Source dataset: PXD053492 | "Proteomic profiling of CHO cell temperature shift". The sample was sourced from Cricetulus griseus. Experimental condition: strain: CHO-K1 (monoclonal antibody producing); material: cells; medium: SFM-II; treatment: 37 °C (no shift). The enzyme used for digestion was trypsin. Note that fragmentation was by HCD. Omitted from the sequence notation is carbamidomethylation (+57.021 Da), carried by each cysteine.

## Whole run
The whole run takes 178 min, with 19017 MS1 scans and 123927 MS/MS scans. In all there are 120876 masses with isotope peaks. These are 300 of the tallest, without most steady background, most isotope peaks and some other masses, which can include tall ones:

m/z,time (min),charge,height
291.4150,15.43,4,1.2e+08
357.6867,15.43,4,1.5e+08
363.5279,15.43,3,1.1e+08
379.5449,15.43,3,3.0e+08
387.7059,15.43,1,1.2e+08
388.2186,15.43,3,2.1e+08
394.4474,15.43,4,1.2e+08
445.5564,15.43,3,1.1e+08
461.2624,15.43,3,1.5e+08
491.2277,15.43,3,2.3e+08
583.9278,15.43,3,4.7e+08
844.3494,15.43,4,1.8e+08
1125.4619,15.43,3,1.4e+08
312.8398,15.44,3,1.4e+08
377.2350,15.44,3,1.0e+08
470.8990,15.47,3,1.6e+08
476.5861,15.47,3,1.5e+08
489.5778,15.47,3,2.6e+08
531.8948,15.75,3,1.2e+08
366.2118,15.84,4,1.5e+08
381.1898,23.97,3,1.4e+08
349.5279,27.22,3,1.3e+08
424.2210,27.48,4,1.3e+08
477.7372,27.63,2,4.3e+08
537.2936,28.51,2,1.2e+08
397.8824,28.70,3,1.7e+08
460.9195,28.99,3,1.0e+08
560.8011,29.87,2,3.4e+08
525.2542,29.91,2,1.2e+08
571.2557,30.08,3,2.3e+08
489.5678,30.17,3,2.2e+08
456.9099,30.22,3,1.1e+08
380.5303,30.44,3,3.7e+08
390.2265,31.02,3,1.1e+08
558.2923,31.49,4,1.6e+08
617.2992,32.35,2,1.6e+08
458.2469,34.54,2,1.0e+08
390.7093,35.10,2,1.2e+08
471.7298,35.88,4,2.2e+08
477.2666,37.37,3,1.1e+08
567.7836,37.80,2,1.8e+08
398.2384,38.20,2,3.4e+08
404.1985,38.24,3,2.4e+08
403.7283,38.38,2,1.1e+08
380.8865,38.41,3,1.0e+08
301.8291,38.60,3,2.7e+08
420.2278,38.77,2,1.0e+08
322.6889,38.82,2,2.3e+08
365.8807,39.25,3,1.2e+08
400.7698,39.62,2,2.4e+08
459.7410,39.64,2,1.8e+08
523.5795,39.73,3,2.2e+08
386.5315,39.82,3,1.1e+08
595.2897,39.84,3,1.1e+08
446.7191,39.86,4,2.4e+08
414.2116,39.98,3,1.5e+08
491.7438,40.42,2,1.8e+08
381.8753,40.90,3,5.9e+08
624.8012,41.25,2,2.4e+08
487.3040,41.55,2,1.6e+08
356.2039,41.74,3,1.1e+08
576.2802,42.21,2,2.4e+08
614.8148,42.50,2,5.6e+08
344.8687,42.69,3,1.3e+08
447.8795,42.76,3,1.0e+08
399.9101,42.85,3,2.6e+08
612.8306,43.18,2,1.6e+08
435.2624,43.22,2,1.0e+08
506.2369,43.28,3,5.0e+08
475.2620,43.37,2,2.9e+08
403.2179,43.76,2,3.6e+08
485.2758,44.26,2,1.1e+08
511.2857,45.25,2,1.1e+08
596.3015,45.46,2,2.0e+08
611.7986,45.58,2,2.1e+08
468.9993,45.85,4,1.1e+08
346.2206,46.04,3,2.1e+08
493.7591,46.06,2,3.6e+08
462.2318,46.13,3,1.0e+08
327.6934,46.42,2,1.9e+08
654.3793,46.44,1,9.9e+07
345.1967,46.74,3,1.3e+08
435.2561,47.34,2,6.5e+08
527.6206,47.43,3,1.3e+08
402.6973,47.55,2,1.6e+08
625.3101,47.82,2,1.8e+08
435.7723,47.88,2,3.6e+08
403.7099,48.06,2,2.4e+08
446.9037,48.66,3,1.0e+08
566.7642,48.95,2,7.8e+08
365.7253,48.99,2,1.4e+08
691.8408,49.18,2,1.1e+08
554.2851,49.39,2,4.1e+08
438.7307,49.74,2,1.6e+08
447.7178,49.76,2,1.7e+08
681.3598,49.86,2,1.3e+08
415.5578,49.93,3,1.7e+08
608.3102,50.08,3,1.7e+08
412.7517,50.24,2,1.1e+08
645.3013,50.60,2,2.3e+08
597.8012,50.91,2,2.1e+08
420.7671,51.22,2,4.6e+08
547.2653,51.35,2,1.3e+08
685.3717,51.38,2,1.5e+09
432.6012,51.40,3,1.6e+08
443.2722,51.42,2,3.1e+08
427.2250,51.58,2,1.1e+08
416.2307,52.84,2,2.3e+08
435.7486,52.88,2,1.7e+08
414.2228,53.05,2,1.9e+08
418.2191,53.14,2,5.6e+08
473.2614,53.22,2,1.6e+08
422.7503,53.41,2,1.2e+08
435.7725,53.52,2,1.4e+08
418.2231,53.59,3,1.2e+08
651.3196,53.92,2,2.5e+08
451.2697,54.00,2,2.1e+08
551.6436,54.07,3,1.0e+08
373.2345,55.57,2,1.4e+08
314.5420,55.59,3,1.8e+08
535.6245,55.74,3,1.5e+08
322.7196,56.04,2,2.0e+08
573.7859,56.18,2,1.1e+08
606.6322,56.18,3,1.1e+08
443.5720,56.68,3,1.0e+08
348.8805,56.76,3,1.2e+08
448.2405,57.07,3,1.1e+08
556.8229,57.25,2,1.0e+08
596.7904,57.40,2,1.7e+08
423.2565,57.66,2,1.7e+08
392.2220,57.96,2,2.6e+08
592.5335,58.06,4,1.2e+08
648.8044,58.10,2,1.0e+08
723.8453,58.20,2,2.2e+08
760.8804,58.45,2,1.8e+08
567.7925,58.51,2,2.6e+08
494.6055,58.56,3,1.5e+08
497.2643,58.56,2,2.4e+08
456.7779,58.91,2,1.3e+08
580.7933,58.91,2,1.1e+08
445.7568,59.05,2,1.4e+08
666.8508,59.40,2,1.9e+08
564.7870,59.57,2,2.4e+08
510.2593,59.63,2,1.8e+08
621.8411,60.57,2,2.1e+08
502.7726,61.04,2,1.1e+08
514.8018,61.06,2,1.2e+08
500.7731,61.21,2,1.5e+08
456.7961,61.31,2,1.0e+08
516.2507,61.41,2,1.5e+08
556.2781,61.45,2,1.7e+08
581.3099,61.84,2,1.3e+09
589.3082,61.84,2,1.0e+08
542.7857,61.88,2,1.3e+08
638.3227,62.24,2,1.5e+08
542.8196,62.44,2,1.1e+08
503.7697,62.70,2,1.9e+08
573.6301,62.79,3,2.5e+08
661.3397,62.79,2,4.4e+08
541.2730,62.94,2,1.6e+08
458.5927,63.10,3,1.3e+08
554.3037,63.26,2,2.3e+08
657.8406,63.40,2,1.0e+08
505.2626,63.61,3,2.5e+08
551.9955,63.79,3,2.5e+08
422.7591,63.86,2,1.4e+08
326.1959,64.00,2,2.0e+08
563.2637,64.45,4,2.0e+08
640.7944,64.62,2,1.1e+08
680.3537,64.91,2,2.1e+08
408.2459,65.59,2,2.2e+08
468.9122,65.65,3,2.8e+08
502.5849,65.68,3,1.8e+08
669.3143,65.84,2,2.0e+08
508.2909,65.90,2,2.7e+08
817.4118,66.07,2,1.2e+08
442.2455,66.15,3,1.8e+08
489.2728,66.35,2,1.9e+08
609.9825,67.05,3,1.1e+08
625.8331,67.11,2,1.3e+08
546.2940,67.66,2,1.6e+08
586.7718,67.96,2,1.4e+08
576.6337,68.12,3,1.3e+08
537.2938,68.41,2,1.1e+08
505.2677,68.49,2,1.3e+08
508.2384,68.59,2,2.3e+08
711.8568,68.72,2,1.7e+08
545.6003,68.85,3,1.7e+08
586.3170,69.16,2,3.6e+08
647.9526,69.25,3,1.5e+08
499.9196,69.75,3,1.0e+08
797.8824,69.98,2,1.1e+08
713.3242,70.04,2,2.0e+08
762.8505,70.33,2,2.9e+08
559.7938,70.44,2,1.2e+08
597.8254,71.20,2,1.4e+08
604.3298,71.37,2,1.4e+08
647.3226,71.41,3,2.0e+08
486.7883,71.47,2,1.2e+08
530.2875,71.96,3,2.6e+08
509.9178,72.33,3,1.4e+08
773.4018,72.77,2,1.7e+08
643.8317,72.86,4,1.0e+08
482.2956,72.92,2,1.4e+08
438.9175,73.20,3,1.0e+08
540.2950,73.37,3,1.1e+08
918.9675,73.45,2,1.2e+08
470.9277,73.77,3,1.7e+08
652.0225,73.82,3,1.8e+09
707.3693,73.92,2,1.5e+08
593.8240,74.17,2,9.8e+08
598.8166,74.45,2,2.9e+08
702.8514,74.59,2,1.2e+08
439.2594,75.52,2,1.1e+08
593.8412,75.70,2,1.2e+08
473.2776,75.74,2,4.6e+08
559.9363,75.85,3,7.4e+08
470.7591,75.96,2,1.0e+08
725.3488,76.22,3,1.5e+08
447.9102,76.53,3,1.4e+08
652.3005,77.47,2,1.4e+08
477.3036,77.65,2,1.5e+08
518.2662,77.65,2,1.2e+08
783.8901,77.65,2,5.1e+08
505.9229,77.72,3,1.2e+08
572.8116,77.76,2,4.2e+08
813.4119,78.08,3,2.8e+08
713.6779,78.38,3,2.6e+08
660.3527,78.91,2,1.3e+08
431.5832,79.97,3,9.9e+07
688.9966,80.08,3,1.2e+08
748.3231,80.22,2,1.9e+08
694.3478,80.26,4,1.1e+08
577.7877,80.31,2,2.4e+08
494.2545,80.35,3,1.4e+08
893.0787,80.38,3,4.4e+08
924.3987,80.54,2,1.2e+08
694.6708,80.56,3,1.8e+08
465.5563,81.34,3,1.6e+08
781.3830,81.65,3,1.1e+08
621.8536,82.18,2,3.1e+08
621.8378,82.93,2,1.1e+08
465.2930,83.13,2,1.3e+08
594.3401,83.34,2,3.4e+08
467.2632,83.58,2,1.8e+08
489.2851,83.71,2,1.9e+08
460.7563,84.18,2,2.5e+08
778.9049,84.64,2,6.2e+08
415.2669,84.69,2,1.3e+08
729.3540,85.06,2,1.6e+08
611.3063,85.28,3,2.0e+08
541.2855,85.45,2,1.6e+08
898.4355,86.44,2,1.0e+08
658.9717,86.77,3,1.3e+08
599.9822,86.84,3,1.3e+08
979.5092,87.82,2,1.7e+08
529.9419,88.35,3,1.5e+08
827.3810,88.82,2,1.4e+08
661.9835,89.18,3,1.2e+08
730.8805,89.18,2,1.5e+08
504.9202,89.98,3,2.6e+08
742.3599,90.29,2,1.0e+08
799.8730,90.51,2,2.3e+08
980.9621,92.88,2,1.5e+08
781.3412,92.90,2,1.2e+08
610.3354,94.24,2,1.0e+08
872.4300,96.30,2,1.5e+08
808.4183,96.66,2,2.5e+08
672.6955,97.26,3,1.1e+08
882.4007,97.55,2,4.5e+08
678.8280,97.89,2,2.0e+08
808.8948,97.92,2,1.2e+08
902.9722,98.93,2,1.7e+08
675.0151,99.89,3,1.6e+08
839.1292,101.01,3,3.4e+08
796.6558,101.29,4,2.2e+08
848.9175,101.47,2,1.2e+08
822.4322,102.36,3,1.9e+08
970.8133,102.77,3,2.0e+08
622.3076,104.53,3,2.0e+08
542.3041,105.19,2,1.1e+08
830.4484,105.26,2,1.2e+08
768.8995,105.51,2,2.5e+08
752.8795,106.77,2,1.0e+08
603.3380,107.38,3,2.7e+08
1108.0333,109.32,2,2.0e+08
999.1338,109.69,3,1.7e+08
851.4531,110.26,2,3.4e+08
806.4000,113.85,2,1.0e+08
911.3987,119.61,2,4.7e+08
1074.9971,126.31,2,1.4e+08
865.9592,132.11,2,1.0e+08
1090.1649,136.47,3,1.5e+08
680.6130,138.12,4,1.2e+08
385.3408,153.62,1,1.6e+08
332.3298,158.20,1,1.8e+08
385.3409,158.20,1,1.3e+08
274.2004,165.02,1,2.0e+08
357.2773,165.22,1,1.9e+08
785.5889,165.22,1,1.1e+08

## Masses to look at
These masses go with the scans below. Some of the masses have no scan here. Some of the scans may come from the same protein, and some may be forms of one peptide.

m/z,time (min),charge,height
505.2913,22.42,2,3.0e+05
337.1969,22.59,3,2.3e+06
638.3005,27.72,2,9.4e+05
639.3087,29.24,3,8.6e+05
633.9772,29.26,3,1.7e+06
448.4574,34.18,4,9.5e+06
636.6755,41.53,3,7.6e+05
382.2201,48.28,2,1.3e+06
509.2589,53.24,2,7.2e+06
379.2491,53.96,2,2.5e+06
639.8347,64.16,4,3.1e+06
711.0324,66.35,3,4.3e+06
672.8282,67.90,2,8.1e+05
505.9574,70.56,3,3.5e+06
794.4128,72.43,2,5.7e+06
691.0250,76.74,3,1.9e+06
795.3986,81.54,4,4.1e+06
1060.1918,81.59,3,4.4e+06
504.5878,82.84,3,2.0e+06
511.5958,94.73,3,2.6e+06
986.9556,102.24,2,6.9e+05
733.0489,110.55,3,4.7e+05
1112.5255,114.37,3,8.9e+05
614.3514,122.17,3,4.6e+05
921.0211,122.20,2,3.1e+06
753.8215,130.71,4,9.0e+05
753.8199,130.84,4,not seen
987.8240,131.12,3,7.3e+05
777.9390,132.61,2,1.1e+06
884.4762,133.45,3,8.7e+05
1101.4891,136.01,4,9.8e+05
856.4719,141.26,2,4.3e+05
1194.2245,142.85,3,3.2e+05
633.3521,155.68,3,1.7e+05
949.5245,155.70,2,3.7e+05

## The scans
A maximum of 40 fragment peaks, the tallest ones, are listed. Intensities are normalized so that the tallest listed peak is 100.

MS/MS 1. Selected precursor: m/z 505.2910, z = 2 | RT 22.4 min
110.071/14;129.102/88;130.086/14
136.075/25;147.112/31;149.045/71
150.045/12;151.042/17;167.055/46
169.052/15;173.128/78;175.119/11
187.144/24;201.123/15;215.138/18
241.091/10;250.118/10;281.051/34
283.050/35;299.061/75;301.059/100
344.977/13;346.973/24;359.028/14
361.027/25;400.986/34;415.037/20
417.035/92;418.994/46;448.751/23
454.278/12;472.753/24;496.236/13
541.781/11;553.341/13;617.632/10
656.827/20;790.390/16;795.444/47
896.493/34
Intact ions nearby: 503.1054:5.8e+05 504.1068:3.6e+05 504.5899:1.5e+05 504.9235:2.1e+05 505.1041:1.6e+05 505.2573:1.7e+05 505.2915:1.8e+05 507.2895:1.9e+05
Peptide call: ITNQVHGLK [high, 99%]
From: 26S proteasome non-ATPase regulatory subunit 7 (Psmd7, G3I018)
Ion assignments: 110.071 is immonium H, 129.102 is y1-H2O, 130.086 is y1-NH3, 147.112 is y1, 187.144 is a2, 215.138 is b2, 448.751 is y8++, 454.278 is y4, 553.341 is y5, 795.444 is y7, 896.493 is y8

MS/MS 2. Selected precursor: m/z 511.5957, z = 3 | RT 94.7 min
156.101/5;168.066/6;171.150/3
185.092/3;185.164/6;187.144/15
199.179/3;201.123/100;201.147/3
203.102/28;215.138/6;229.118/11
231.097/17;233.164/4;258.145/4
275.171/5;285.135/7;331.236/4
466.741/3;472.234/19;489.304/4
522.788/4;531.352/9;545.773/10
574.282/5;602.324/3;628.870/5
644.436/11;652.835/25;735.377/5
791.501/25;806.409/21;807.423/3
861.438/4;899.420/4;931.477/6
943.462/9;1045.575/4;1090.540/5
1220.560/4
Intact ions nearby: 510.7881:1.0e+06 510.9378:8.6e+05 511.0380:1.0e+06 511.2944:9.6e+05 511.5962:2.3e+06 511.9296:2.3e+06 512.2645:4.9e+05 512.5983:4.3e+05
Peptide call: DITLFHAMDTLQK [high, 99%]
From: Metastasis-associated gene family, member 2 (Mta2, A0A061I8L9)
Ion assignments: 187.144 is internal IT-CO, 201.123 is a2, 215.138 is internal IT, 229.118 is b2, 258.145 is y2-NH3, 275.171 is y2, 285.135 is internal FH, 472.234 is y8++, 489.304 is y4, 545.773 is y9++, 602.324 is y10++, 652.835 is y11++, 735.377 is y6, 806.409 is y7, 943.462 is y8, 1090.540 is y9

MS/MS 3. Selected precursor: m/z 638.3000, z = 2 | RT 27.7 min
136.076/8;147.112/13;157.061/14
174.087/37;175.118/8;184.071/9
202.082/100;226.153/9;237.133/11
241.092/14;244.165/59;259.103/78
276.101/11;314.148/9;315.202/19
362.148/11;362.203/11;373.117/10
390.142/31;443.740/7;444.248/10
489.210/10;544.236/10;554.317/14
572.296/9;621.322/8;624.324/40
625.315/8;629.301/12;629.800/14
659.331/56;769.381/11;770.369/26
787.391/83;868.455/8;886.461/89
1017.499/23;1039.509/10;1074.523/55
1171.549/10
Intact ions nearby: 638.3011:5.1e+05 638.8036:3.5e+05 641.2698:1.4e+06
Peptide call: NSGMVQSQEAPK [high, 99%]
From: Ribosome-binding protein 1 (Rrbp1, A0A9J7G634)
Ion assignments: 147.112 is y1, 174.087 is a2, 184.071 is b2-H2O, 202.082 is b2, 226.153 is y2-H2O, 241.092 is b3-H2O, 244.165 is y2, 259.103 is b3, 276.101 is internal SGM, 315.202 is y3, 362.148 is a4, 373.117 is b4-NH3, 390.142 is b4, 444.248 is y4, 489.210 is b5, 572.296 is y5, 629.301 is p-H2O++, 629.800 is p-H2O++ iso1, 659.331 is y6, 769.381 is y7-H2O, 770.369 is y7-NH3, 787.391 is y7, 868.455 is y8-H2O, 886.461 is y8, 1017.499 is y9, 1074.523 is y10

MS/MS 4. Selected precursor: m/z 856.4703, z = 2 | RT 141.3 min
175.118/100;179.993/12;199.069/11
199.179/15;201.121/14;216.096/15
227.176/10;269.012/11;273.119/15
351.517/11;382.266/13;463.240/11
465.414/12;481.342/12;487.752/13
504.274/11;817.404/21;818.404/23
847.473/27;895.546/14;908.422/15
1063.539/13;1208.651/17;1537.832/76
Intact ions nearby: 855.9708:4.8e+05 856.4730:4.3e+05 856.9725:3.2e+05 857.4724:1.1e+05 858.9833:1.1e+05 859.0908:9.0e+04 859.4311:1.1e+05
Peptide call: not identified

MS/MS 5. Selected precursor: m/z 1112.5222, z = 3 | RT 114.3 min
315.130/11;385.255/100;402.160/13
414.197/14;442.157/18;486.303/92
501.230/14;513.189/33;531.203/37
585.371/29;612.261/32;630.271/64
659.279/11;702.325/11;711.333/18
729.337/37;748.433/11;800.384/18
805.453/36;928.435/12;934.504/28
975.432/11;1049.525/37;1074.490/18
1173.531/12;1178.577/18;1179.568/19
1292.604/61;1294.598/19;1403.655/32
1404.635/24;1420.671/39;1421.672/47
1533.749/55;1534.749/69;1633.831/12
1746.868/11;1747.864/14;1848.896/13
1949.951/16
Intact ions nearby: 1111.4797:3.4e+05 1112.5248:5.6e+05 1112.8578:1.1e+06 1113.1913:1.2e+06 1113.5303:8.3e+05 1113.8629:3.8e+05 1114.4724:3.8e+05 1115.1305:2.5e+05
Peptide call: ESDQAVVAQDVNMTTNVLQNEDEGYVTPLR [high, 99%]
From: Condensin complex subunit 3 isoform X1 (Ncapg, A0A9J7EZH4)
Ion assignments: 315.130 is internal DQA, 385.255 is y3, 402.160 is internal SDQA, 414.197 is internal DQAV, 442.157 is b4-H2O, 486.303 is y4, 513.189 is b5-H2O, 531.203 is b5, 585.371 is y5, 612.261 is b6-H2O, 630.271 is b6, 702.325 is y12-NH3++, 711.333 is b7-H2O, 729.337 is b7, 748.433 is y6, 800.384 is b8, 805.453 is y7, 928.435 is b9, 934.504 is y8, 1049.525 is y9, 1178.577 is y10, 1292.604 is y11, 1403.655 is y12-NH3, 1420.671 is y12, 1421.672 is y12 iso1, 1533.749 is y13, 1534.749 is y13 iso1, 1746.868 is y15, 1747.864 is y15 iso1

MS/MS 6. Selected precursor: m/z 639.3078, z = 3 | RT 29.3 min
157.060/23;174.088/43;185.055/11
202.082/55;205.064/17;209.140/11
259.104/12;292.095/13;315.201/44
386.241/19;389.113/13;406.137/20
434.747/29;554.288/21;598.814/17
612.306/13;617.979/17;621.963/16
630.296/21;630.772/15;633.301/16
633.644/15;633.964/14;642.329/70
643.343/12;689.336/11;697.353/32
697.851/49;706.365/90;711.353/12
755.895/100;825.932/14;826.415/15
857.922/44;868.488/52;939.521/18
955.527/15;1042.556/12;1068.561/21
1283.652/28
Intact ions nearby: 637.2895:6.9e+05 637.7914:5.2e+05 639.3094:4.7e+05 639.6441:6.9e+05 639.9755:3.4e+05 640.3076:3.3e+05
Peptide call: NSGM(ox)VQSQEAPKQEAPAK [high, 99%]
From: Ribosome-binding protein 1 (Rrbp1, A0A9J7G634)
Ion assignments: 174.088 is a2, 185.055 is b2-NH3, 202.082 is b2, 205.064 is internal GM(ox), 259.104 is b3, 292.095 is internal SGM(ox), 315.201 is y3, 386.241 is y4, 389.113 is b4-NH3, 406.137 is b4, 434.747 is y8++, 554.288 is internal PKQEA, 598.814 is y11++, 617.979 is p-CH4SO+++, 633.301 is p-H2O+++, 642.329 is y12++, 643.343 is y6, 697.353 is y13-H2O++, 697.851 is y13-NH3++, 706.365 is y13++, 755.895 is y14++, 857.922 is y16++, 868.488 is y8, 939.521 is y9, 1068.561 is y10, 1283.652 is y12

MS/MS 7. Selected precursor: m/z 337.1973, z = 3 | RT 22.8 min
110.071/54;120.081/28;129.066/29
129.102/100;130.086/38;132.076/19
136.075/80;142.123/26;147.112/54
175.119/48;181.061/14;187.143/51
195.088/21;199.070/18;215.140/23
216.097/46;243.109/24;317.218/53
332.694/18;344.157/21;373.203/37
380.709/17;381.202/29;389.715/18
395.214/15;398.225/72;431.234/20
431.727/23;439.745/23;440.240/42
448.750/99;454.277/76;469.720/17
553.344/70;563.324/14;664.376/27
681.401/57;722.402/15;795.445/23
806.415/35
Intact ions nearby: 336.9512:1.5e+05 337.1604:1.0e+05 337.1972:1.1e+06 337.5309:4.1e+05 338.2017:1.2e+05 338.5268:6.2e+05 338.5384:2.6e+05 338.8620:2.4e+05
Same neutral mass as scan 1, in a different charge state and at about the same time. Shared peaks include that scan's b2, y1, y4, y5, y7 and y8++.
Peptide call: ITNQVHGLK [high, 99%]
From: 26S proteasome non-ATPase regulatory subunit 7 (Psmd7, G3I018)
Ion assignments: 110.071 is immonium H, 129.102 is y1-H2O, 130.086 is y1-NH3, 147.112 is y1, 187.143 is a2, 195.088 is internal HG, 215.140 is b2, 216.097 is internal TN, 243.109 is internal NQ, 317.218 is y3, 332.694 is y6-NH3++, 344.157 is internal TNQ, 389.715 is y7-NH3++, 398.225 is y7++, 439.745 is y8-H2O++, 440.240 is y8-NH3++, 448.750 is y8++, 454.277 is y4, 553.344 is y5, 664.376 is y6-NH3, 681.401 is y6, 795.445 is y7

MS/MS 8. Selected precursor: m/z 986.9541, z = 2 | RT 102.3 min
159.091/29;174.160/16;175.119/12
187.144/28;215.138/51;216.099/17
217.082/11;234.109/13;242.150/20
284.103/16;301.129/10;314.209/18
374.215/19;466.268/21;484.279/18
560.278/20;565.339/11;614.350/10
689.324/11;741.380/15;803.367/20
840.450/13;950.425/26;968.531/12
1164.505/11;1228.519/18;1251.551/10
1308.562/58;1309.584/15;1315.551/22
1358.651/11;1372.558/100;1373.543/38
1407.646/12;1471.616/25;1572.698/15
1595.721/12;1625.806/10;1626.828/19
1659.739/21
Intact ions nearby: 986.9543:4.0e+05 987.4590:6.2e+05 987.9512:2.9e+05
Peptide call: TLVSTVGSMM(ox)FNEGEAQR [low, 60%]; alternatively TLVSTVGSM(ox)MFNEGEAQR [very low, 35%]
The doubt is over which residue is modified.
From: Ribosome-binding protein 1 (Rrbp1, A0A9J7G634)
Ion assignments, assuming the first: 175.119 is y1, 187.144 is a2, 215.138 is b2, 314.209 is b3, 374.215 is y3, 484.279 is b5-H2O, 560.278 is y5, 689.324 is y6, 803.367 is y7, 950.425 is y8, 1228.519 is y10, 1251.551 is y11-CH4SO, 1308.562 is y12-CH4SO, 1315.551 is y11, 1372.558 is y12, 1471.616 is y13, 1572.698 is y14, 1595.721 is y15-CH4SO, 1659.739 is y15

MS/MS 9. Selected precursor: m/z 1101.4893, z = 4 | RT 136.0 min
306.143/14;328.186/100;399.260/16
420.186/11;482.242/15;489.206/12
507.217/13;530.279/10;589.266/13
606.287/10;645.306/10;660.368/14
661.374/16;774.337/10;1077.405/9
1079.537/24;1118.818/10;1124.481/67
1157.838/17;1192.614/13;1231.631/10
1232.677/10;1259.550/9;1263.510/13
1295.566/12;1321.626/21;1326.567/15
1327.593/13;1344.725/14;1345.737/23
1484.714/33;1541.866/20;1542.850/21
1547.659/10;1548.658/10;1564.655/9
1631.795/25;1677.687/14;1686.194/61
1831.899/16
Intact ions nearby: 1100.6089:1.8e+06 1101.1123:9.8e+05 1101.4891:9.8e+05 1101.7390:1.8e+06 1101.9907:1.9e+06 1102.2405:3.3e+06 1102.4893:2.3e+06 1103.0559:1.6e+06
Peptide call: VLDVSNSFAVPFDEDDKDDSVWFLDHDYLENMYGMFK [low, 60%]
From: 26S proteasome non-ATPase regulatory subunit 7 (Psmd7, G3I018), if the peptide is right
Ion assignments: 306.143 is internal SFA, 328.186 is b3, 420.186 is internal NSFA, 482.242 is y4, 645.306 is y5, 774.337 is y12++, 1124.481 is y27+++, 1295.566 is y10, 1547.659 is y12, 1548.658 is y12 iso1, 1677.687 is y27-NH3++, 1686.194 is y27++

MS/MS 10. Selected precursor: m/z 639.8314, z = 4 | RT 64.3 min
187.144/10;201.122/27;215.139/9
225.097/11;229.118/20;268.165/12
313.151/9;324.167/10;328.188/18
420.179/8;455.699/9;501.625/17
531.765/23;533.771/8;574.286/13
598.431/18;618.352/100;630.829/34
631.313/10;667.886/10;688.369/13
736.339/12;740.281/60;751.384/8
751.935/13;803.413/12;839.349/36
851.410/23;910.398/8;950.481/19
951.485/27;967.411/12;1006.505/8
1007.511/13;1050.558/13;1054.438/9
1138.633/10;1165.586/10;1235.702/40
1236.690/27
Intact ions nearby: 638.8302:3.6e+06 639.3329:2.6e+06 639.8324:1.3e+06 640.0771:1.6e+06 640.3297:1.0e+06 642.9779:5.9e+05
Peptide call: SHVEDGDVAGSPAVPPAEQDPIKLK [fairly high, 90%]
From: Ribosome-binding protein 1 (Rrbp1, A0A9J7G634)
Ion assignments: 201.122 is internal VE-CO, 225.097 is b2, 229.118 is internal VE, 268.165 is internal PAV, 313.151 is internal AGSP, 324.167 is b3, 420.179 is b8++, 455.699 is b9++, 501.625 is y14+++, 598.431 is y5, 618.352 is y11++, 667.886 is y12++, 740.281 is b7, 751.935 is y14++, 839.349 is b8, 910.398 is b9, 967.411 is b10, 1054.438 is b11, 1138.633 is y10, 1235.702 is y11

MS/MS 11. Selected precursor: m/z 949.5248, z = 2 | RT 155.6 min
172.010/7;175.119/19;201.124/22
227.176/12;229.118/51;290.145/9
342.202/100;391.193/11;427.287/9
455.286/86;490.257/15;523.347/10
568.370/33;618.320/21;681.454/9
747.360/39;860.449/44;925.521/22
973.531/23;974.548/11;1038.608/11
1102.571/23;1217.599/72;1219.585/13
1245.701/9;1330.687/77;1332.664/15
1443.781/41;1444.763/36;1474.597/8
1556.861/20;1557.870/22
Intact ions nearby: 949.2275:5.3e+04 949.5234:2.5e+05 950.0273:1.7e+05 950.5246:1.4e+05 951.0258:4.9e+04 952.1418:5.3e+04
Peptide call: DLLLLLDEILEQVTDR [high, 99%]
From: Condensin complex subunit 3 isoform X1 (Ncapg, A0A9J7EZH4)
Ion assignments: 175.119 is y1, 201.124 is a2, 227.176 is internal LL, 229.118 is b2, 290.145 is y2, 342.202 is b3, 391.193 is y3, 455.286 is b4, 490.257 is y4, 568.370 is b5, 618.320 is y5, 681.454 is b6, 747.360 is y6, 860.449 is y7, 925.521 is b8, 973.531 is y8, 1038.608 is b9, 1102.571 is y9, 1217.599 is y10, 1330.687 is y11, 1443.781 is y12, 1556.861 is y13, 1557.870 is y13 iso1

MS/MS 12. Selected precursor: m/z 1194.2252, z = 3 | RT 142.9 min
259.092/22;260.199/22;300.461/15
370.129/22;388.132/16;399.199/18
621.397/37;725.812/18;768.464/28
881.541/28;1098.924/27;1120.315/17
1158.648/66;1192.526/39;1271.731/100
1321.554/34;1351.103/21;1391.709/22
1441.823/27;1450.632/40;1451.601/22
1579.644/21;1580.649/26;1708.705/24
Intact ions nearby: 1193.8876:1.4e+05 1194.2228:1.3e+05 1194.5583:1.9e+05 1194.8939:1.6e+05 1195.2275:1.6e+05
Peptide call: FVTSFHQTDEEEEEEEDGGILNYLFTFLLK isolated at M+1 [fairly high, 90%]
From: Condensin complex subunit 3 isoform X1 (Ncapg, A0A9J7EZH4)
Ion assignments: 259.092 is internal EE, 260.199 is y2, 388.132 is internal EEE, 621.397 is y5, 725.812 is b12++, 768.464 is y6, 881.541 is y7, 1158.648 is y9, 1192.526 is b10, 1271.731 is y10, 1321.554 is b11, 1441.823 is y12, 1450.632 is b12, 1579.644 is b13, 1580.649 is b13 iso1, 1708.705 is b14

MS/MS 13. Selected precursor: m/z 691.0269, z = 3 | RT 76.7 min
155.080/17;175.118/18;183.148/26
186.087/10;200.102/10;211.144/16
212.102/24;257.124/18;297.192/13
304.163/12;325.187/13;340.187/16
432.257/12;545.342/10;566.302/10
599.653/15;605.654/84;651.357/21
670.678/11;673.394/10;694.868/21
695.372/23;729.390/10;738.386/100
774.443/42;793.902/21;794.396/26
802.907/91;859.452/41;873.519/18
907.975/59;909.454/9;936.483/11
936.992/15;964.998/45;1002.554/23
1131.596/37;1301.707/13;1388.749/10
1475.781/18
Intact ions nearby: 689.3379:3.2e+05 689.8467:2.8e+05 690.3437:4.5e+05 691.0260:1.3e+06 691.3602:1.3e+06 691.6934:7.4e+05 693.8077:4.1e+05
Peptide call: AAGGPLESSGIEEVTQLKER [high, 99%]
From: Ribosome-binding protein 1 (Rrbp1, A0A9J7G634)
Ion assignments: 155.080 is internal GP, 175.118 is y1, 183.148 is internal PL-CO, 186.087 is internal AGG, 200.102 is b3, 211.144 is internal PL, 212.102 is internal GGP, 257.124 is b4, 304.163 is y2, 325.187 is internal GGPL, 340.187 is internal PLE, 432.257 is y3, 545.342 is y4, 566.302 is y9++, 651.357 is y11++, 673.394 is y5, 694.868 is y12++, 695.372 is y12++ iso1, 729.390 is y13-H2O++, 738.386 is y13++, 774.443 is y6, 793.902 is y14-H2O++, 794.396 is y14-NH3++, 802.907 is y14++, 859.452 is y15++, 873.519 is y7, 907.975 is y16++, 936.483 is y17++, 936.992 is y17++ iso1, 964.998 is y18++, 1002.554 is y8, 1131.596 is y9, 1301.707 is y11, 1388.749 is y12, 1475.781 is y13

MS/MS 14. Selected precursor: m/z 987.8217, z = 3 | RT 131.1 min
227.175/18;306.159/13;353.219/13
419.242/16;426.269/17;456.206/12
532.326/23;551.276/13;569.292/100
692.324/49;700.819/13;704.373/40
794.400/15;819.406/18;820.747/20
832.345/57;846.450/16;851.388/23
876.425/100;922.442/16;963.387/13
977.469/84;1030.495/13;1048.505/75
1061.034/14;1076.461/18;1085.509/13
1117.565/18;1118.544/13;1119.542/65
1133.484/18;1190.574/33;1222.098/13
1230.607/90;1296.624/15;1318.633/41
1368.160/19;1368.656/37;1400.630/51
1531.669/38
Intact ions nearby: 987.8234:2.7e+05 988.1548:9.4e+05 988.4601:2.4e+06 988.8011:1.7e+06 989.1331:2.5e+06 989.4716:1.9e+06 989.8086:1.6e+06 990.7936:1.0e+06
Peptide call: LLGSMPENAQIDDDLFDKINEAMLIR [low, 60%]
From: Condensin complex subunit 3 isoform X1 (Ncapg, A0A9J7EZH4), if the peptide is right
Ion assignments: 227.175 is b2, 353.219 is b4-H2O, 532.326 is y4, 846.450 is y7, 1117.565 is y19++, 1222.098 is y21-NH3++, 1230.607 is y21++, 1368.160 is y24++, 1368.656 is y24++ iso1

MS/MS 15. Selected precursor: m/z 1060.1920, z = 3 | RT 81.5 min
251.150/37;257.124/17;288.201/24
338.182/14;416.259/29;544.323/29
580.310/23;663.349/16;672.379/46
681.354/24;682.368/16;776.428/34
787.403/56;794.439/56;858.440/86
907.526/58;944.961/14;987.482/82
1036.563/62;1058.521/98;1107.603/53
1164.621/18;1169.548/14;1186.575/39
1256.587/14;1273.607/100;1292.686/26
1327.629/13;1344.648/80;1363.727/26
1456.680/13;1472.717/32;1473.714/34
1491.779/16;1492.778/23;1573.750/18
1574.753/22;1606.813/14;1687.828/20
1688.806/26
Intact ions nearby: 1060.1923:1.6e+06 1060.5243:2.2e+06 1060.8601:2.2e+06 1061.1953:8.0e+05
Peptide call: IHSIETLLEAGQAQNTQASQAEADQQQIR [high, 99%]
From: Ribosome-binding protein 1 (Rrbp1, A0A9J7G634)
Ion assignments: 251.150 is b2, 257.124 is internal QQ, 288.201 is y2, 338.182 is b3, 416.259 is y3, 544.323 is y4, 580.310 is b5, 663.349 is b6-H2O, 672.379 is y5, 681.354 is b6, 682.368 is b13++, 776.428 is b7-H2O, 787.403 is y6, 794.439 is b7, 858.440 is y7, 907.526 is b8, 944.961 is b18-NH3++, 987.482 is y8, 1036.563 is b9, 1058.521 is y9, 1107.603 is b10, 1164.621 is b11, 1169.548 is y10-NH3, 1186.575 is y10, 1256.587 is y11-NH3, 1273.607 is y11, 1292.686 is b12, 1327.629 is y12-NH3, 1344.648 is y12, 1363.727 is b13, 1472.717 is y13, 1473.714 is y13 iso1, 1491.779 is b14, 1492.778 is b14 iso1, 1573.750 is y14, 1574.753 is y14 iso1

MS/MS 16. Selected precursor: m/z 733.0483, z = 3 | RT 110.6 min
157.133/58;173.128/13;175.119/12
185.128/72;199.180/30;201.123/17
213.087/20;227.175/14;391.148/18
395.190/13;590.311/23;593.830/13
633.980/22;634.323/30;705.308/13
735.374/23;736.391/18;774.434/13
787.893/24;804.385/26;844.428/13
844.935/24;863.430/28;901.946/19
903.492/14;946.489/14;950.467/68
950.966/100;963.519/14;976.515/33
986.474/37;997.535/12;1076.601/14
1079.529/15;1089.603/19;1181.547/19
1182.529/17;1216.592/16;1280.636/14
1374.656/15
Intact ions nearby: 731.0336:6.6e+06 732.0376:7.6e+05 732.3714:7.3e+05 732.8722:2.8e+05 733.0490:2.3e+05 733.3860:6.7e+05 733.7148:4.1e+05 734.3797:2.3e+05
Peptide call: ALLPDLSISAHQNYAEWLR [high, 99%]
From: Ribosome-binding protein 1 (Rrbp1, A0A9J7G634)
Ion assignments: 157.133 is a2, 175.119 is y1, 185.128 is b2, 633.980 is y16+++, 735.374 is y12-H2O++, 787.893 is y13++, 844.428 is y14++, 844.935 is y14++ iso1, 901.946 is y15++, 950.467 is y16++, 950.966 is y16++ iso1, 1079.529 is y8, 1216.592 is y9, 1374.656 is y11

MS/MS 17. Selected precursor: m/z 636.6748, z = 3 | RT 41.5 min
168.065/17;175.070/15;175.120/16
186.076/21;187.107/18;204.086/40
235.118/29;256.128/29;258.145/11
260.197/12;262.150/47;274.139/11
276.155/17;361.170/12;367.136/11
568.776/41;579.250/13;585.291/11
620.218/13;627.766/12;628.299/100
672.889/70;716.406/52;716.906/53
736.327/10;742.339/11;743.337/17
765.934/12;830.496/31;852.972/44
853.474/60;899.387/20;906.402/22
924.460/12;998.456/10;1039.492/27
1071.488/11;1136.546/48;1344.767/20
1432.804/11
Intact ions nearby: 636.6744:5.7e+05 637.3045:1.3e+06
Peptide call: unknown
A peptide near this m/z would explain some peaks: HPDADSLYVEK/2 at m/z 637.30, with 235.118 is b2, 276.155 is y2, 736.327 is b7, 899.387 is b8, 998.456 is b9, 1039.492 is y9, 1136.546 is y10

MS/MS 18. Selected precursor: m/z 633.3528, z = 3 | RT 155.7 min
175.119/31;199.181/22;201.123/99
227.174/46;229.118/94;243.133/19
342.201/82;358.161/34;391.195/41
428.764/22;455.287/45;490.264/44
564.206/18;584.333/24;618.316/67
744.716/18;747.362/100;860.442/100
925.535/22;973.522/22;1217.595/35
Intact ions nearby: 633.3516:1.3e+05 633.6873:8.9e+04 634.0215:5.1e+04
The same neutral mass as scan 11, at another charge and at about the same time. The peaks in common include that scan's y1, y3, y4, y5, y6, y7, y8 and y10.
Peptide call: DLLLLLDEILEQVTDR [high, 99%]
From: Condensin complex subunit 3 isoform X1 (Ncapg, A0A9J7EZH4)
Ion assignments: 175.119 is y1, 199.181 is internal LL-CO, 201.123 is a2, 227.174 is internal LL, 229.118 is b2, 243.133 is internal EI, 342.201 is b3, 358.161 is internal LDE, 391.195 is y3, 455.287 is b4, 490.264 is y4, 618.316 is y5, 747.362 is y6, 860.442 is y7, 925.535 is b8, 973.522 is y8, 1217.595 is y10

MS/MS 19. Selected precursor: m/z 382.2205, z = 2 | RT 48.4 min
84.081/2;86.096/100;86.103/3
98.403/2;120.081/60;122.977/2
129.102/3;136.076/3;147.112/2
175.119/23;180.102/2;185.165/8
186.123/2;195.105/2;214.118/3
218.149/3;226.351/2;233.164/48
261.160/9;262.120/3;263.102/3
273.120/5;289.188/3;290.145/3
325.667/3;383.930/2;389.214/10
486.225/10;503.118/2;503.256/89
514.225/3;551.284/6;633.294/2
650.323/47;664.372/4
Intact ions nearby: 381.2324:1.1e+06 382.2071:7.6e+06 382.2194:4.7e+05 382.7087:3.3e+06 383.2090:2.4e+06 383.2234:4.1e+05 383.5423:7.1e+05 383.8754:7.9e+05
Peptide call: VIDFAAK [high, 98%]
From: Condensin complex subunit 3 isoform X1 (Ncapg, A0A9J7EZH4)
Ion assignments: 84.081 is immonium K-NH3, 86.096 is immonium L/I, 120.081 is immonium F, 129.102 is y1-H2O, 147.112 is y1, 185.165 is a2, 218.149 is y2, 289.188 is y3, 551.284 is y5, 664.372 is y6

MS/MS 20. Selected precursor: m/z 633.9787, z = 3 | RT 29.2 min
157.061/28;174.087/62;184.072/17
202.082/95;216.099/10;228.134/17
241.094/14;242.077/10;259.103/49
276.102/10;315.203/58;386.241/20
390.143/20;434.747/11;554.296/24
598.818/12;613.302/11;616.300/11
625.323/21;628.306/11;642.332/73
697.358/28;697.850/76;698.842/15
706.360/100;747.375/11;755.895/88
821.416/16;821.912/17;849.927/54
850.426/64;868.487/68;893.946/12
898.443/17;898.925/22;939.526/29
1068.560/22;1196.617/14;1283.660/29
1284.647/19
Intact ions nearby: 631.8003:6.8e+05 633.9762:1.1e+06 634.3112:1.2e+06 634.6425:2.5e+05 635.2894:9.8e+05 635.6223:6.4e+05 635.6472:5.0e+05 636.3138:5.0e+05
Compared with scan 6, this peptide measures about 15.99 Da lighter. Shared peaks include scan 6's y8++, y9, y10, y11++, y12, y12++, y13++ and y14++. Moved by the same mass, divided by the ion's charge: that scan's b4 to 390.143, y16++ to 849.927.
Peptide call: NSGMVQSQEAPKQEAPAK [high, 99%]
From: Ribosome-binding protein 1 (Rrbp1, A0A9J7G634)
Ion assignments: 174.087 is a2, 184.072 is b2-H2O, 202.082 is b2, 216.099 is internal QS, 228.134 is internal VQ, 241.094 is b3-H2O, 242.077 is b3-NH3, 259.103 is b3, 276.102 is internal SGM, 315.203 is y3, 386.241 is y4, 390.143 is b4, 434.747 is y8++, 554.296 is internal PKQEA, 598.818 is y11++, 628.306 is p-NH3+++, 642.332 is y12++, 697.358 is y13-H2O++, 697.850 is y13-NH3++, 706.360 is y13++, 747.375 is y14-NH3++, 755.895 is y14++, 821.416 is y15++, 821.912 is y15++ iso1, 849.927 is y16++, 850.426 is y16++ iso1, 868.487 is y8, 939.526 is y9, 1068.560 is y10, 1196.617 is y11, 1283.660 is y12

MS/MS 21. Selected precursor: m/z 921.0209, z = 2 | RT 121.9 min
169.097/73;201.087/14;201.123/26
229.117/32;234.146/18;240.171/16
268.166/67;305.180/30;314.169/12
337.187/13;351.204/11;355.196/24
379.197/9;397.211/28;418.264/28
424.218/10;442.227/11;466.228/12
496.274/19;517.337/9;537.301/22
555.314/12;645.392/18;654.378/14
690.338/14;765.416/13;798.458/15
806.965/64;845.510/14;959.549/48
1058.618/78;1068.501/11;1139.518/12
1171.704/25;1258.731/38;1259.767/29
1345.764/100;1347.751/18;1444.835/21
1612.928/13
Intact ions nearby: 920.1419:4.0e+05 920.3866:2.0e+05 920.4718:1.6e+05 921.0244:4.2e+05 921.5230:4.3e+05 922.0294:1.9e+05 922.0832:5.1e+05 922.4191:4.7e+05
Peptide call: VEPAVSSIVNSIQVLASK [high, 99%]
From: Ribosome-binding protein 1 (Rrbp1, A0A9J7G634)
Ion assignments: 169.097 is internal PA, 201.123 is a2, 229.117 is b2, 234.146 is y2, 268.166 is internal PAV, 305.180 is y3, 355.196 is internal PAVS, 379.197 is b4-H2O, 397.211 is b4, 418.264 is y4, 442.227 is internal PAVSS, 496.274 is b5, 517.337 is y5, 555.314 is internal PAVSSI, 645.392 is y6, 765.416 is b8-H2O, 798.458 is y16-NH3++, 806.965 is y16++, 845.510 is y8, 959.549 is y9, 1058.618 is y10, 1171.704 is y11, 1258.731 is y12, 1345.764 is y13, 1444.835 is y14, 1612.928 is y16

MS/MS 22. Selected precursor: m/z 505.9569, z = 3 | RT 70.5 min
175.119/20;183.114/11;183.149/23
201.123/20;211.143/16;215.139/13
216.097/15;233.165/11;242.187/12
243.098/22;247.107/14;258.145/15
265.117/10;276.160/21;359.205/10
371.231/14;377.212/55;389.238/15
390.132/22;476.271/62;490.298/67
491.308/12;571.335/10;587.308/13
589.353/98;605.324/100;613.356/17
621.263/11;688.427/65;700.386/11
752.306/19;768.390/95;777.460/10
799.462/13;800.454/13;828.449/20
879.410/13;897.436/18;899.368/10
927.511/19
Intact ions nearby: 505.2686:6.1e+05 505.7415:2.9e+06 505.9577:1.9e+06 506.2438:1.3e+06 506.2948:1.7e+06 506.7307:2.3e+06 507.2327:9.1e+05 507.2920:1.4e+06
Peptide call: LKELESQVLSLEK [high, 99%]
From: Ribosome-binding protein 1 (Rrbp1, A0A9J7G634)
Ion assignments: 242.187 is b2, 258.145 is y2-H2O, 276.160 is y2, 371.231 is b3, 389.238 is y3, 476.271 is y4, 571.335 is y5-H2O, 589.353 is y5, 613.356 is b5, 688.427 is y6, 700.386 is b6, 799.462 is y7-NH3, 800.454 is a7, 828.449 is b7, 927.511 is b8

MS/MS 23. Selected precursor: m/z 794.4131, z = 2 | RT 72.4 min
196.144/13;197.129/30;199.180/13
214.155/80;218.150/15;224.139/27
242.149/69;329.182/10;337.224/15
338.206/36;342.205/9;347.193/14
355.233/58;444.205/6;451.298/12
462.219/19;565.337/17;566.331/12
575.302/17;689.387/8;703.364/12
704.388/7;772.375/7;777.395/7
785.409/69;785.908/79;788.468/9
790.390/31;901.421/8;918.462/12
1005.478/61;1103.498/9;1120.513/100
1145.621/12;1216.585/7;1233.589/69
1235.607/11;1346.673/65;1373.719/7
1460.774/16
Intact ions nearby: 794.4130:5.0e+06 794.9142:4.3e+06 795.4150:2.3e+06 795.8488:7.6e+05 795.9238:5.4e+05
Peptide call: QLLLDSQSQLDEAK [high, 99%]
From: Ribosome-binding protein 1 (Rrbp1, A0A9J7G634)
Ion assignments: 214.155 is a2, 218.150 is y2, 224.139 is b2-H2O, 242.149 is b2, 329.182 is y3-H2O, 337.224 is b3-H2O, 338.206 is b3-NH3, 342.205 is internal LLD, 347.193 is y3, 355.233 is b3, 444.205 is y4-H2O, 451.298 is b4-NH3, 462.219 is y4, 565.337 is b5-H2O, 575.302 is y5, 703.364 is y6, 772.375 is y7-H2O, 785.409 is p-H2O++, 785.908 is p-NH3++, 790.390 is y7, 901.421 is y8-NH3, 918.462 is y8, 1005.478 is y9, 1103.498 is y10-NH3, 1120.513 is y10, 1216.585 is y11-NH3, 1233.589 is y11, 1346.673 is y12

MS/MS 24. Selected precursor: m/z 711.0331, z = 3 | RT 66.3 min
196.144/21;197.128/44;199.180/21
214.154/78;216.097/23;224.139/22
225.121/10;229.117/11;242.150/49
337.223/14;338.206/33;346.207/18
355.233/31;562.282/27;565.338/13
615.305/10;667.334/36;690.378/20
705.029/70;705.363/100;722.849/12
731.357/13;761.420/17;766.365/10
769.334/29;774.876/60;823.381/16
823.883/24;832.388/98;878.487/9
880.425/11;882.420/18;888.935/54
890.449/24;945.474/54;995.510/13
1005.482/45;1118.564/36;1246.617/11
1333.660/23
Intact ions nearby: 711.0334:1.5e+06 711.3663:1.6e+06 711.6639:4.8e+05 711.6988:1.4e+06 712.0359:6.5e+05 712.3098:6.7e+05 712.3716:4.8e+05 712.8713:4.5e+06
Compared with scan 23, the neutral mass is about 543.27 Da heavier. The peaks in common include that scan's b2 and b3. Moved by the same mass: that scan's y2 to 761.420 (y7 here), y3 to 890.449 (y8 here), y4 to 1005.482 (y9 here), y5 to 1118.564 (y10 here), y6 to 1246.617 (y11 here).
Peptide call: QLLLDSQSQLDEAKSEAQK [high, 99%]
From: Ribosome-binding protein 1 (Rrbp1, A0A9J7G634)
Ion assignments: 214.154 is a2, 216.097 is internal SQ, 224.139 is b2-H2O, 225.121 is b2-NH3, 229.117 is internal LD, 242.150 is b2, 337.223 is b3-H2O, 338.206 is b3-NH3, 346.207 is y3, 355.233 is b3, 562.282 is y5, 565.338 is b5-H2O, 615.305 is y11-NH3++, 667.334 is y12++, 690.378 is y6, 705.029 is p-H2O+++, 705.363 is p-NH3+++, 722.849 is y13-NH3++, 731.357 is y13++, 761.420 is y7, 766.365 is y14-NH3++, 774.876 is y14++, 823.381 is y15-H2O++, 823.883 is y15-NH3++, 832.388 is y15++, 880.425 is y16-NH3++, 888.935 is y16++, 890.449 is y8, 945.474 is y17++, 995.510 is b9-H2O, 1005.482 is y9, 1118.564 is y10, 1246.617 is y11, 1333.660 is y12

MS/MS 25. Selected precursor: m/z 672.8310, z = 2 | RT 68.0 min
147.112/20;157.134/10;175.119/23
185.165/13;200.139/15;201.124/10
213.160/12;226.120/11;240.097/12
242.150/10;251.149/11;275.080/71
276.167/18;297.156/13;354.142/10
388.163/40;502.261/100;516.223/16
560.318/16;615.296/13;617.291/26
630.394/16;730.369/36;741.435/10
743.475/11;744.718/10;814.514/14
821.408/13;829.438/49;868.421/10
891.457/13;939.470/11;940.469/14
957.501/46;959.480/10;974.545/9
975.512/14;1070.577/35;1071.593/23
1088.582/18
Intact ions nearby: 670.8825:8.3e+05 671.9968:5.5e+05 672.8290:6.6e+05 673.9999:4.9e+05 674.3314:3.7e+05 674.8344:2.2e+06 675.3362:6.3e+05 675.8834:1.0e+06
Peptide call: NCLQVLDPETR [high, 99%]
From: Rab9 effector protein with kelch motifs (Rabepk, G3I8S0)
Ion assignments: 175.119 is y1, 185.165 is internal VL-CO, 213.160 is internal VL, 242.150 is internal LQ, 275.080 is b2, 276.167 is y2, 388.163 is b3, 502.261 is y4, 516.223 is b4, 615.296 is b5, 617.291 is y5, 730.369 is y6, 829.438 is y7, 940.469 is b8, 957.501 is y8, 1070.577 is y9

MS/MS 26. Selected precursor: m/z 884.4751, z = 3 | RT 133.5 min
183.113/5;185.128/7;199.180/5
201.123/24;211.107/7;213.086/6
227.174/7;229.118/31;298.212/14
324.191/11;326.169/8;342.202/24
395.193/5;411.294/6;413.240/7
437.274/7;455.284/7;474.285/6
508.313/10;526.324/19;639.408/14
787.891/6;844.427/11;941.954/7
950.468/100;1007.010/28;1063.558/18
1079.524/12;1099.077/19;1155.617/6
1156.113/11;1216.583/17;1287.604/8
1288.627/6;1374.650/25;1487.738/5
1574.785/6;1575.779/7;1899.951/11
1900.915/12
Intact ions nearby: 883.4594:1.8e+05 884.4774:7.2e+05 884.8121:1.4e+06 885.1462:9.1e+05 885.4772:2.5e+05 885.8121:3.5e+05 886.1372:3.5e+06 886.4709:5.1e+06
Against scan 16, the neutral mass is about 454.28 Da heavier. Shared peaks include scan 16's y8, y9, y11, y13++, y14++ and y16++. Shifted by that mass: scan 16's b2 to 639.408 (b6 here).
Peptide call: EVLLALLPDLSISAHQNYAEWLR [high, 99%]
From: Ribosome-binding protein 1 (Rrbp1, A0A9J7G634)
Ion assignments: 185.128 is internal LA, 199.180 is internal LL-CO, 201.123 is a2, 211.107 is b2-H2O, 213.086 is internal PD, 227.174 is internal LL, 229.118 is b2, 298.212 is internal LLA, 324.191 is b3-H2O, 326.169 is internal LPD, 342.202 is b3, 411.294 is internal LLAL, 437.274 is b4-H2O, 455.284 is b4, 474.285 is y3, 508.313 is b5-H2O, 526.324 is b5, 639.408 is b6, 787.891 is y13++, 844.427 is y14++, 941.954 is y16-NH3++, 950.468 is y16++, 1007.010 is y17++, 1063.558 is y18++, 1079.524 is y8, 1099.077 is y19++, 1155.617 is y20++, 1156.113 is y20++ iso1, 1216.583 is y9, 1287.604 is y10, 1374.650 is y11, 1487.738 is y12, 1574.785 is y13, 1575.779 is y13 iso1, 1899.951 is y16

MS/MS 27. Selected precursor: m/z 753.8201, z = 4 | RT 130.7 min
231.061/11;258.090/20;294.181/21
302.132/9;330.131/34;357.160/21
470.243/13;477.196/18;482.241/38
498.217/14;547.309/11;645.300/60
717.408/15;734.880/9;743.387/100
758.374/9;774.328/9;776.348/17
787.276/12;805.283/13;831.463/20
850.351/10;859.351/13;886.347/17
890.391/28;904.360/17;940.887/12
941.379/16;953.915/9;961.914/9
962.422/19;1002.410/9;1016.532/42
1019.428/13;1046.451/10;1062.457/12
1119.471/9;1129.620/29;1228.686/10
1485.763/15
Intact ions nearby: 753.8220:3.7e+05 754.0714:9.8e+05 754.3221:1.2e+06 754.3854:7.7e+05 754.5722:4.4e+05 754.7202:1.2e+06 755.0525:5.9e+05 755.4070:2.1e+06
Peptide call: EDDKDDSVWFLDHDYLENMYGMFK [high, 99%]
From: 26S proteasome non-ATPase regulatory subunit 7 (Psmd7, G3I018)
Ion assignments: 294.181 is y2, 302.132 is internal DSV, 482.241 is y4, 645.300 is y5, 774.328 is y12++, 776.348 is y6, 787.276 is b7-H2O, 805.283 is b7, 850.351 is b14-H2O++, 859.351 is b14++, 886.347 is b8-H2O, 890.391 is y7, 904.360 is b8, 940.887 is b15++, 961.914 is y15++, 962.422 is y15++ iso1, 1002.410 is y8-NH3, 1019.428 is y8, 1046.451 is y16-NH3++

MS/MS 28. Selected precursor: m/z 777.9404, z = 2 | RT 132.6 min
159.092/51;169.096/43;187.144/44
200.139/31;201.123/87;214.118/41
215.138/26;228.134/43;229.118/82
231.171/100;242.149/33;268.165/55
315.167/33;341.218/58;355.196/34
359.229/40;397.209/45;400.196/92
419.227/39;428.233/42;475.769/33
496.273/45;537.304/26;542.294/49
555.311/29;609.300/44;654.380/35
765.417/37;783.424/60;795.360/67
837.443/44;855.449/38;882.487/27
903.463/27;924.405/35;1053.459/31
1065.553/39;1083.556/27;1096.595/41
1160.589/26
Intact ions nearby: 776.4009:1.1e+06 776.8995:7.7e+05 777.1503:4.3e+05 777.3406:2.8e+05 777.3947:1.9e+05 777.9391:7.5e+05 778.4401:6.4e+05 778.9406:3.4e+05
Against scan 21, the neutral mass is about 286.16 Da lighter. Shared peaks include that scan's b2, b4 and b5. Shifted by that mass: that scan's y5 to 231.171 (y2 here), y6 to 359.229 (y3 here).
Peptide call: VEPAVSSIVNSIQVL [high, 99%]
From: Ribosome-binding protein 1 (Rrbp1, A0A9J7G634)
Ion assignments: 201.123 is a2, 229.118 is b2, 231.171 is y2, 268.165 is internal PAV, 315.167 is internal NSI, 341.218 is y3-H2O, 355.196 is internal PAVS, 359.229 is y3, 397.209 is b4, 496.273 is b5, 555.311 is internal PAVSSI, 765.417 is b8-H2O, 783.424 is b8, 882.487 is b9, 1065.553 is b11-H2O, 1083.556 is b11

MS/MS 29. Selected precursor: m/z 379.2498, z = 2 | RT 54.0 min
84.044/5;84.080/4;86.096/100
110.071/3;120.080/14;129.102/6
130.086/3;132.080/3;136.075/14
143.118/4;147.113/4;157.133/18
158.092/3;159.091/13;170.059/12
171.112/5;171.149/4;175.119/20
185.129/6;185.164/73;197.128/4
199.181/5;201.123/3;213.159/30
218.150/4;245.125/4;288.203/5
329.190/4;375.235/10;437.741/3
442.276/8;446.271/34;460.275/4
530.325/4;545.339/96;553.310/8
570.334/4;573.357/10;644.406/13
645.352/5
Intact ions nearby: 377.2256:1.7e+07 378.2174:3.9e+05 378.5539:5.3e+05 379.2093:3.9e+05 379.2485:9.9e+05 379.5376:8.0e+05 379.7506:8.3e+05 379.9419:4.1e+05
Peptide call: LVVALSR [high, 99%]
From: Condensin complex subunit 3 isoform X1 (Ncapg, A0A9J7EZH4)
Ion assignments: 86.096 is immonium L/I, 143.118 is internal VA-CO, 157.133 is internal AL-CO, 158.092 is y1-NH3, 171.112 is internal VA, 175.119 is y1, 185.129 is internal AL, 185.164 is a2, 201.123 is internal LS, 213.159 is b2, 245.125 is y2-NH3, 375.235 is y3, 446.271 is y4, 545.339 is y5, 644.406 is y6

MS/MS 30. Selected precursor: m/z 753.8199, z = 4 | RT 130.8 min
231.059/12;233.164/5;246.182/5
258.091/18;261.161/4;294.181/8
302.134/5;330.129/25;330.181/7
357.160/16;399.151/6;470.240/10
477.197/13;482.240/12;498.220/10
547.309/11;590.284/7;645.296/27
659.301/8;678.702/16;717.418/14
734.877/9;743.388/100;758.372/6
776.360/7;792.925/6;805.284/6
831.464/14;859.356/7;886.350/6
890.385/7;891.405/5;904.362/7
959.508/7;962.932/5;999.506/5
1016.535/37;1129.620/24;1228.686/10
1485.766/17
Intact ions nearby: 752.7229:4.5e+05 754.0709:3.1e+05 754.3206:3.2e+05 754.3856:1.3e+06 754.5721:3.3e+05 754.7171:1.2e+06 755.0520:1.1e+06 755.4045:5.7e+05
Same precursor as scan 27 and at about the same time. Shared peaks include scan 27's b7, b8, b14++, y2, y4, y5, y6 and y7.
Peptide call: EDDKDDSVWFLDHDYLENMYGMFK [fairly high, 90%]
From: 26S proteasome non-ATPase regulatory subunit 7 (Psmd7, G3I018)
Ion assignments: 294.181 is y2, 482.240 is y4, 645.296 is y5, 776.360 is y6, 805.284 is b7, 859.356 is b14++, 886.350 is b8-H2O, 890.385 is y7, 904.362 is b8

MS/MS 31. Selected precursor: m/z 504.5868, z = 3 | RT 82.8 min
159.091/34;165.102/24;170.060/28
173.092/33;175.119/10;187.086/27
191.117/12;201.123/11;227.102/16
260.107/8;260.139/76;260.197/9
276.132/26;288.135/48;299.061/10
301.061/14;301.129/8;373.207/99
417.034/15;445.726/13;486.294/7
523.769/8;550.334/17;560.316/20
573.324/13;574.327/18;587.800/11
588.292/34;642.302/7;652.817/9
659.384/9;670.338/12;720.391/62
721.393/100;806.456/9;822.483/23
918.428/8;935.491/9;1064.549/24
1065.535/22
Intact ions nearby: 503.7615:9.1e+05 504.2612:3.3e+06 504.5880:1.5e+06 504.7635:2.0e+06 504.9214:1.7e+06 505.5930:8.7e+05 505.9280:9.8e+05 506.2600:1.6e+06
Peptide call: TAFQEEFVHYLK [high, 99%]
From: Condensin complex subunit 3 isoform X1 (Ncapg, A0A9J7EZH4)
Ion assignments: 173.092 is b2, 260.197 is y2, 523.769 is y8-H2O++, 560.316 is y4, 587.800 is y9-H2O++, 588.292 is y9-NH3++, 659.384 is y5, 670.338 is y10++, 806.456 is y6, 935.491 is y7, 1064.549 is y8
Probable co-eluting peptide: TWFSIPEK/2 at m/z 504.26, with 288.135 is b2, 373.207 is y3, 486.294 is y4, 573.324 is y5, 720.391 is y6

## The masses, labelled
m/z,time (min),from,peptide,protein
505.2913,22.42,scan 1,ITNQVHGLK,Psmd7
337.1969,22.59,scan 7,ITNQVHGLK,Psmd7
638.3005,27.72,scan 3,NSGMVQSQEAPK,Rrbp1
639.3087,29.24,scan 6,NSGM(ox)VQSQEAPKQEAPAK,Rrbp1
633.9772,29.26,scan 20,NSGMVQSQEAPKQEAPAK,Rrbp1
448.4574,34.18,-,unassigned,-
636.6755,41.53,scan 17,unassigned,-
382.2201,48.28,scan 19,VIDFAAK,Ncapg
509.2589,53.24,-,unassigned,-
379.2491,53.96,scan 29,LVVALSR,Ncapg
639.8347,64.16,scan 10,SHVEDGDVAGSPAVPPAEQDPIKLK,Rrbp1
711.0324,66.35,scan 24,QLLLDSQSQLDEAKSEAQK,Rrbp1
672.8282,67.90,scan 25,NCLQVLDPETR,Rabepk
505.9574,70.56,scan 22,LKELESQVLSLEK,Rrbp1
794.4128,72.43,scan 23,QLLLDSQSQLDEAK,Rrbp1
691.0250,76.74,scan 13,AAGGPLESSGIEEVTQLKER,Rrbp1
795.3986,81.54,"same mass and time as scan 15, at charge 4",IHSIETLLEAGQAQNTQASQAEADQQQIR,Rrbp1
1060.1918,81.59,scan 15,IHSIETLLEAGQAQNTQASQAEADQQQIR,Rrbp1
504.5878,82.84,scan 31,TAFQEEFVHYLK,Ncapg
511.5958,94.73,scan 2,DITLFHAMDTLQK,Mta2
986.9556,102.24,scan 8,TLVSTVGSMM(ox)FNEGEAQR (site uncertain),Rrbp1
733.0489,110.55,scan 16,ALLPDLSISAHQNYAEWLR,Rrbp1
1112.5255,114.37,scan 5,ESDQAVVAQDVNMTTNVLQNEDEGYVTPLR,Ncapg
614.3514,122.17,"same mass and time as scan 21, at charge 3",VEPAVSSIVNSIQVLASK,Rrbp1
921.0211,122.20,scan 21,VEPAVSSIVNSIQVLASK,Rrbp1
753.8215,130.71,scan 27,EDDKDDSVWFLDHDYLENMYGMFK,Psmd7
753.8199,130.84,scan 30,EDDKDDSVWFLDHDYLENMYGMFK,Psmd7
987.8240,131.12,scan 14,LLGSMPENAQIDDDLFDKINEAMLIR (uncertain),"Ncapg, if the peptide is right"
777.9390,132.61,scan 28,VEPAVSSIVNSIQVL,Rrbp1
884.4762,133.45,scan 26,EVLLALLPDLSISAHQNYAEWLR,Rrbp1
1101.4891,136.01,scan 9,VLDVSNSFAVPFDEDDKDDSVWFLDHDYLENMYGMFK (uncertain),"Psmd7, if the peptide is right"
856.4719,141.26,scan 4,unassigned,-
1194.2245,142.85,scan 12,FVTSFHQTDEEEEEEEDGGILNYLFTFLLK isolated at M+1,Ncapg
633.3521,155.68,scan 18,DLLLLLDEILEQVTDR,Ncapg
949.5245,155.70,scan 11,DLLLLLDEILEQVTDR,Ncapg

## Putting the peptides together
- Scans 1, 7, 27 and 30: 2 peptides of 26S proteasome non-ATPase regulatory subunit 7 (Psmd7, G3I018). These scans cover residues 60-83 and 191-199 of its 320 residues. Scan 9 may belong here too.
- Scans 3, 6, 8, 10, 13, 15, 16, 20, 21, 22, 23, 24, 26 and 28: 13 peptides of Ribosome-binding protein 1 (Rrbp1, A0A9J7G634). These scans cover residues 149-166, 731-748, 774-791, 1079-1120, 1184-1206, 1347-1365, 1382-1406 and 1449-1468 of its 1526 residues.
- Scans 5, 11, 12, 18, 19, 29 and 31: 6 peptides of Condensin complex subunit 3 isoform X1 (Ncapg, A0A9J7EZH4). These scans cover residues 27-33, 42-53, 68-104, 863-878 and 897-926 of its 1003 residues. Scan 14 may belong here too.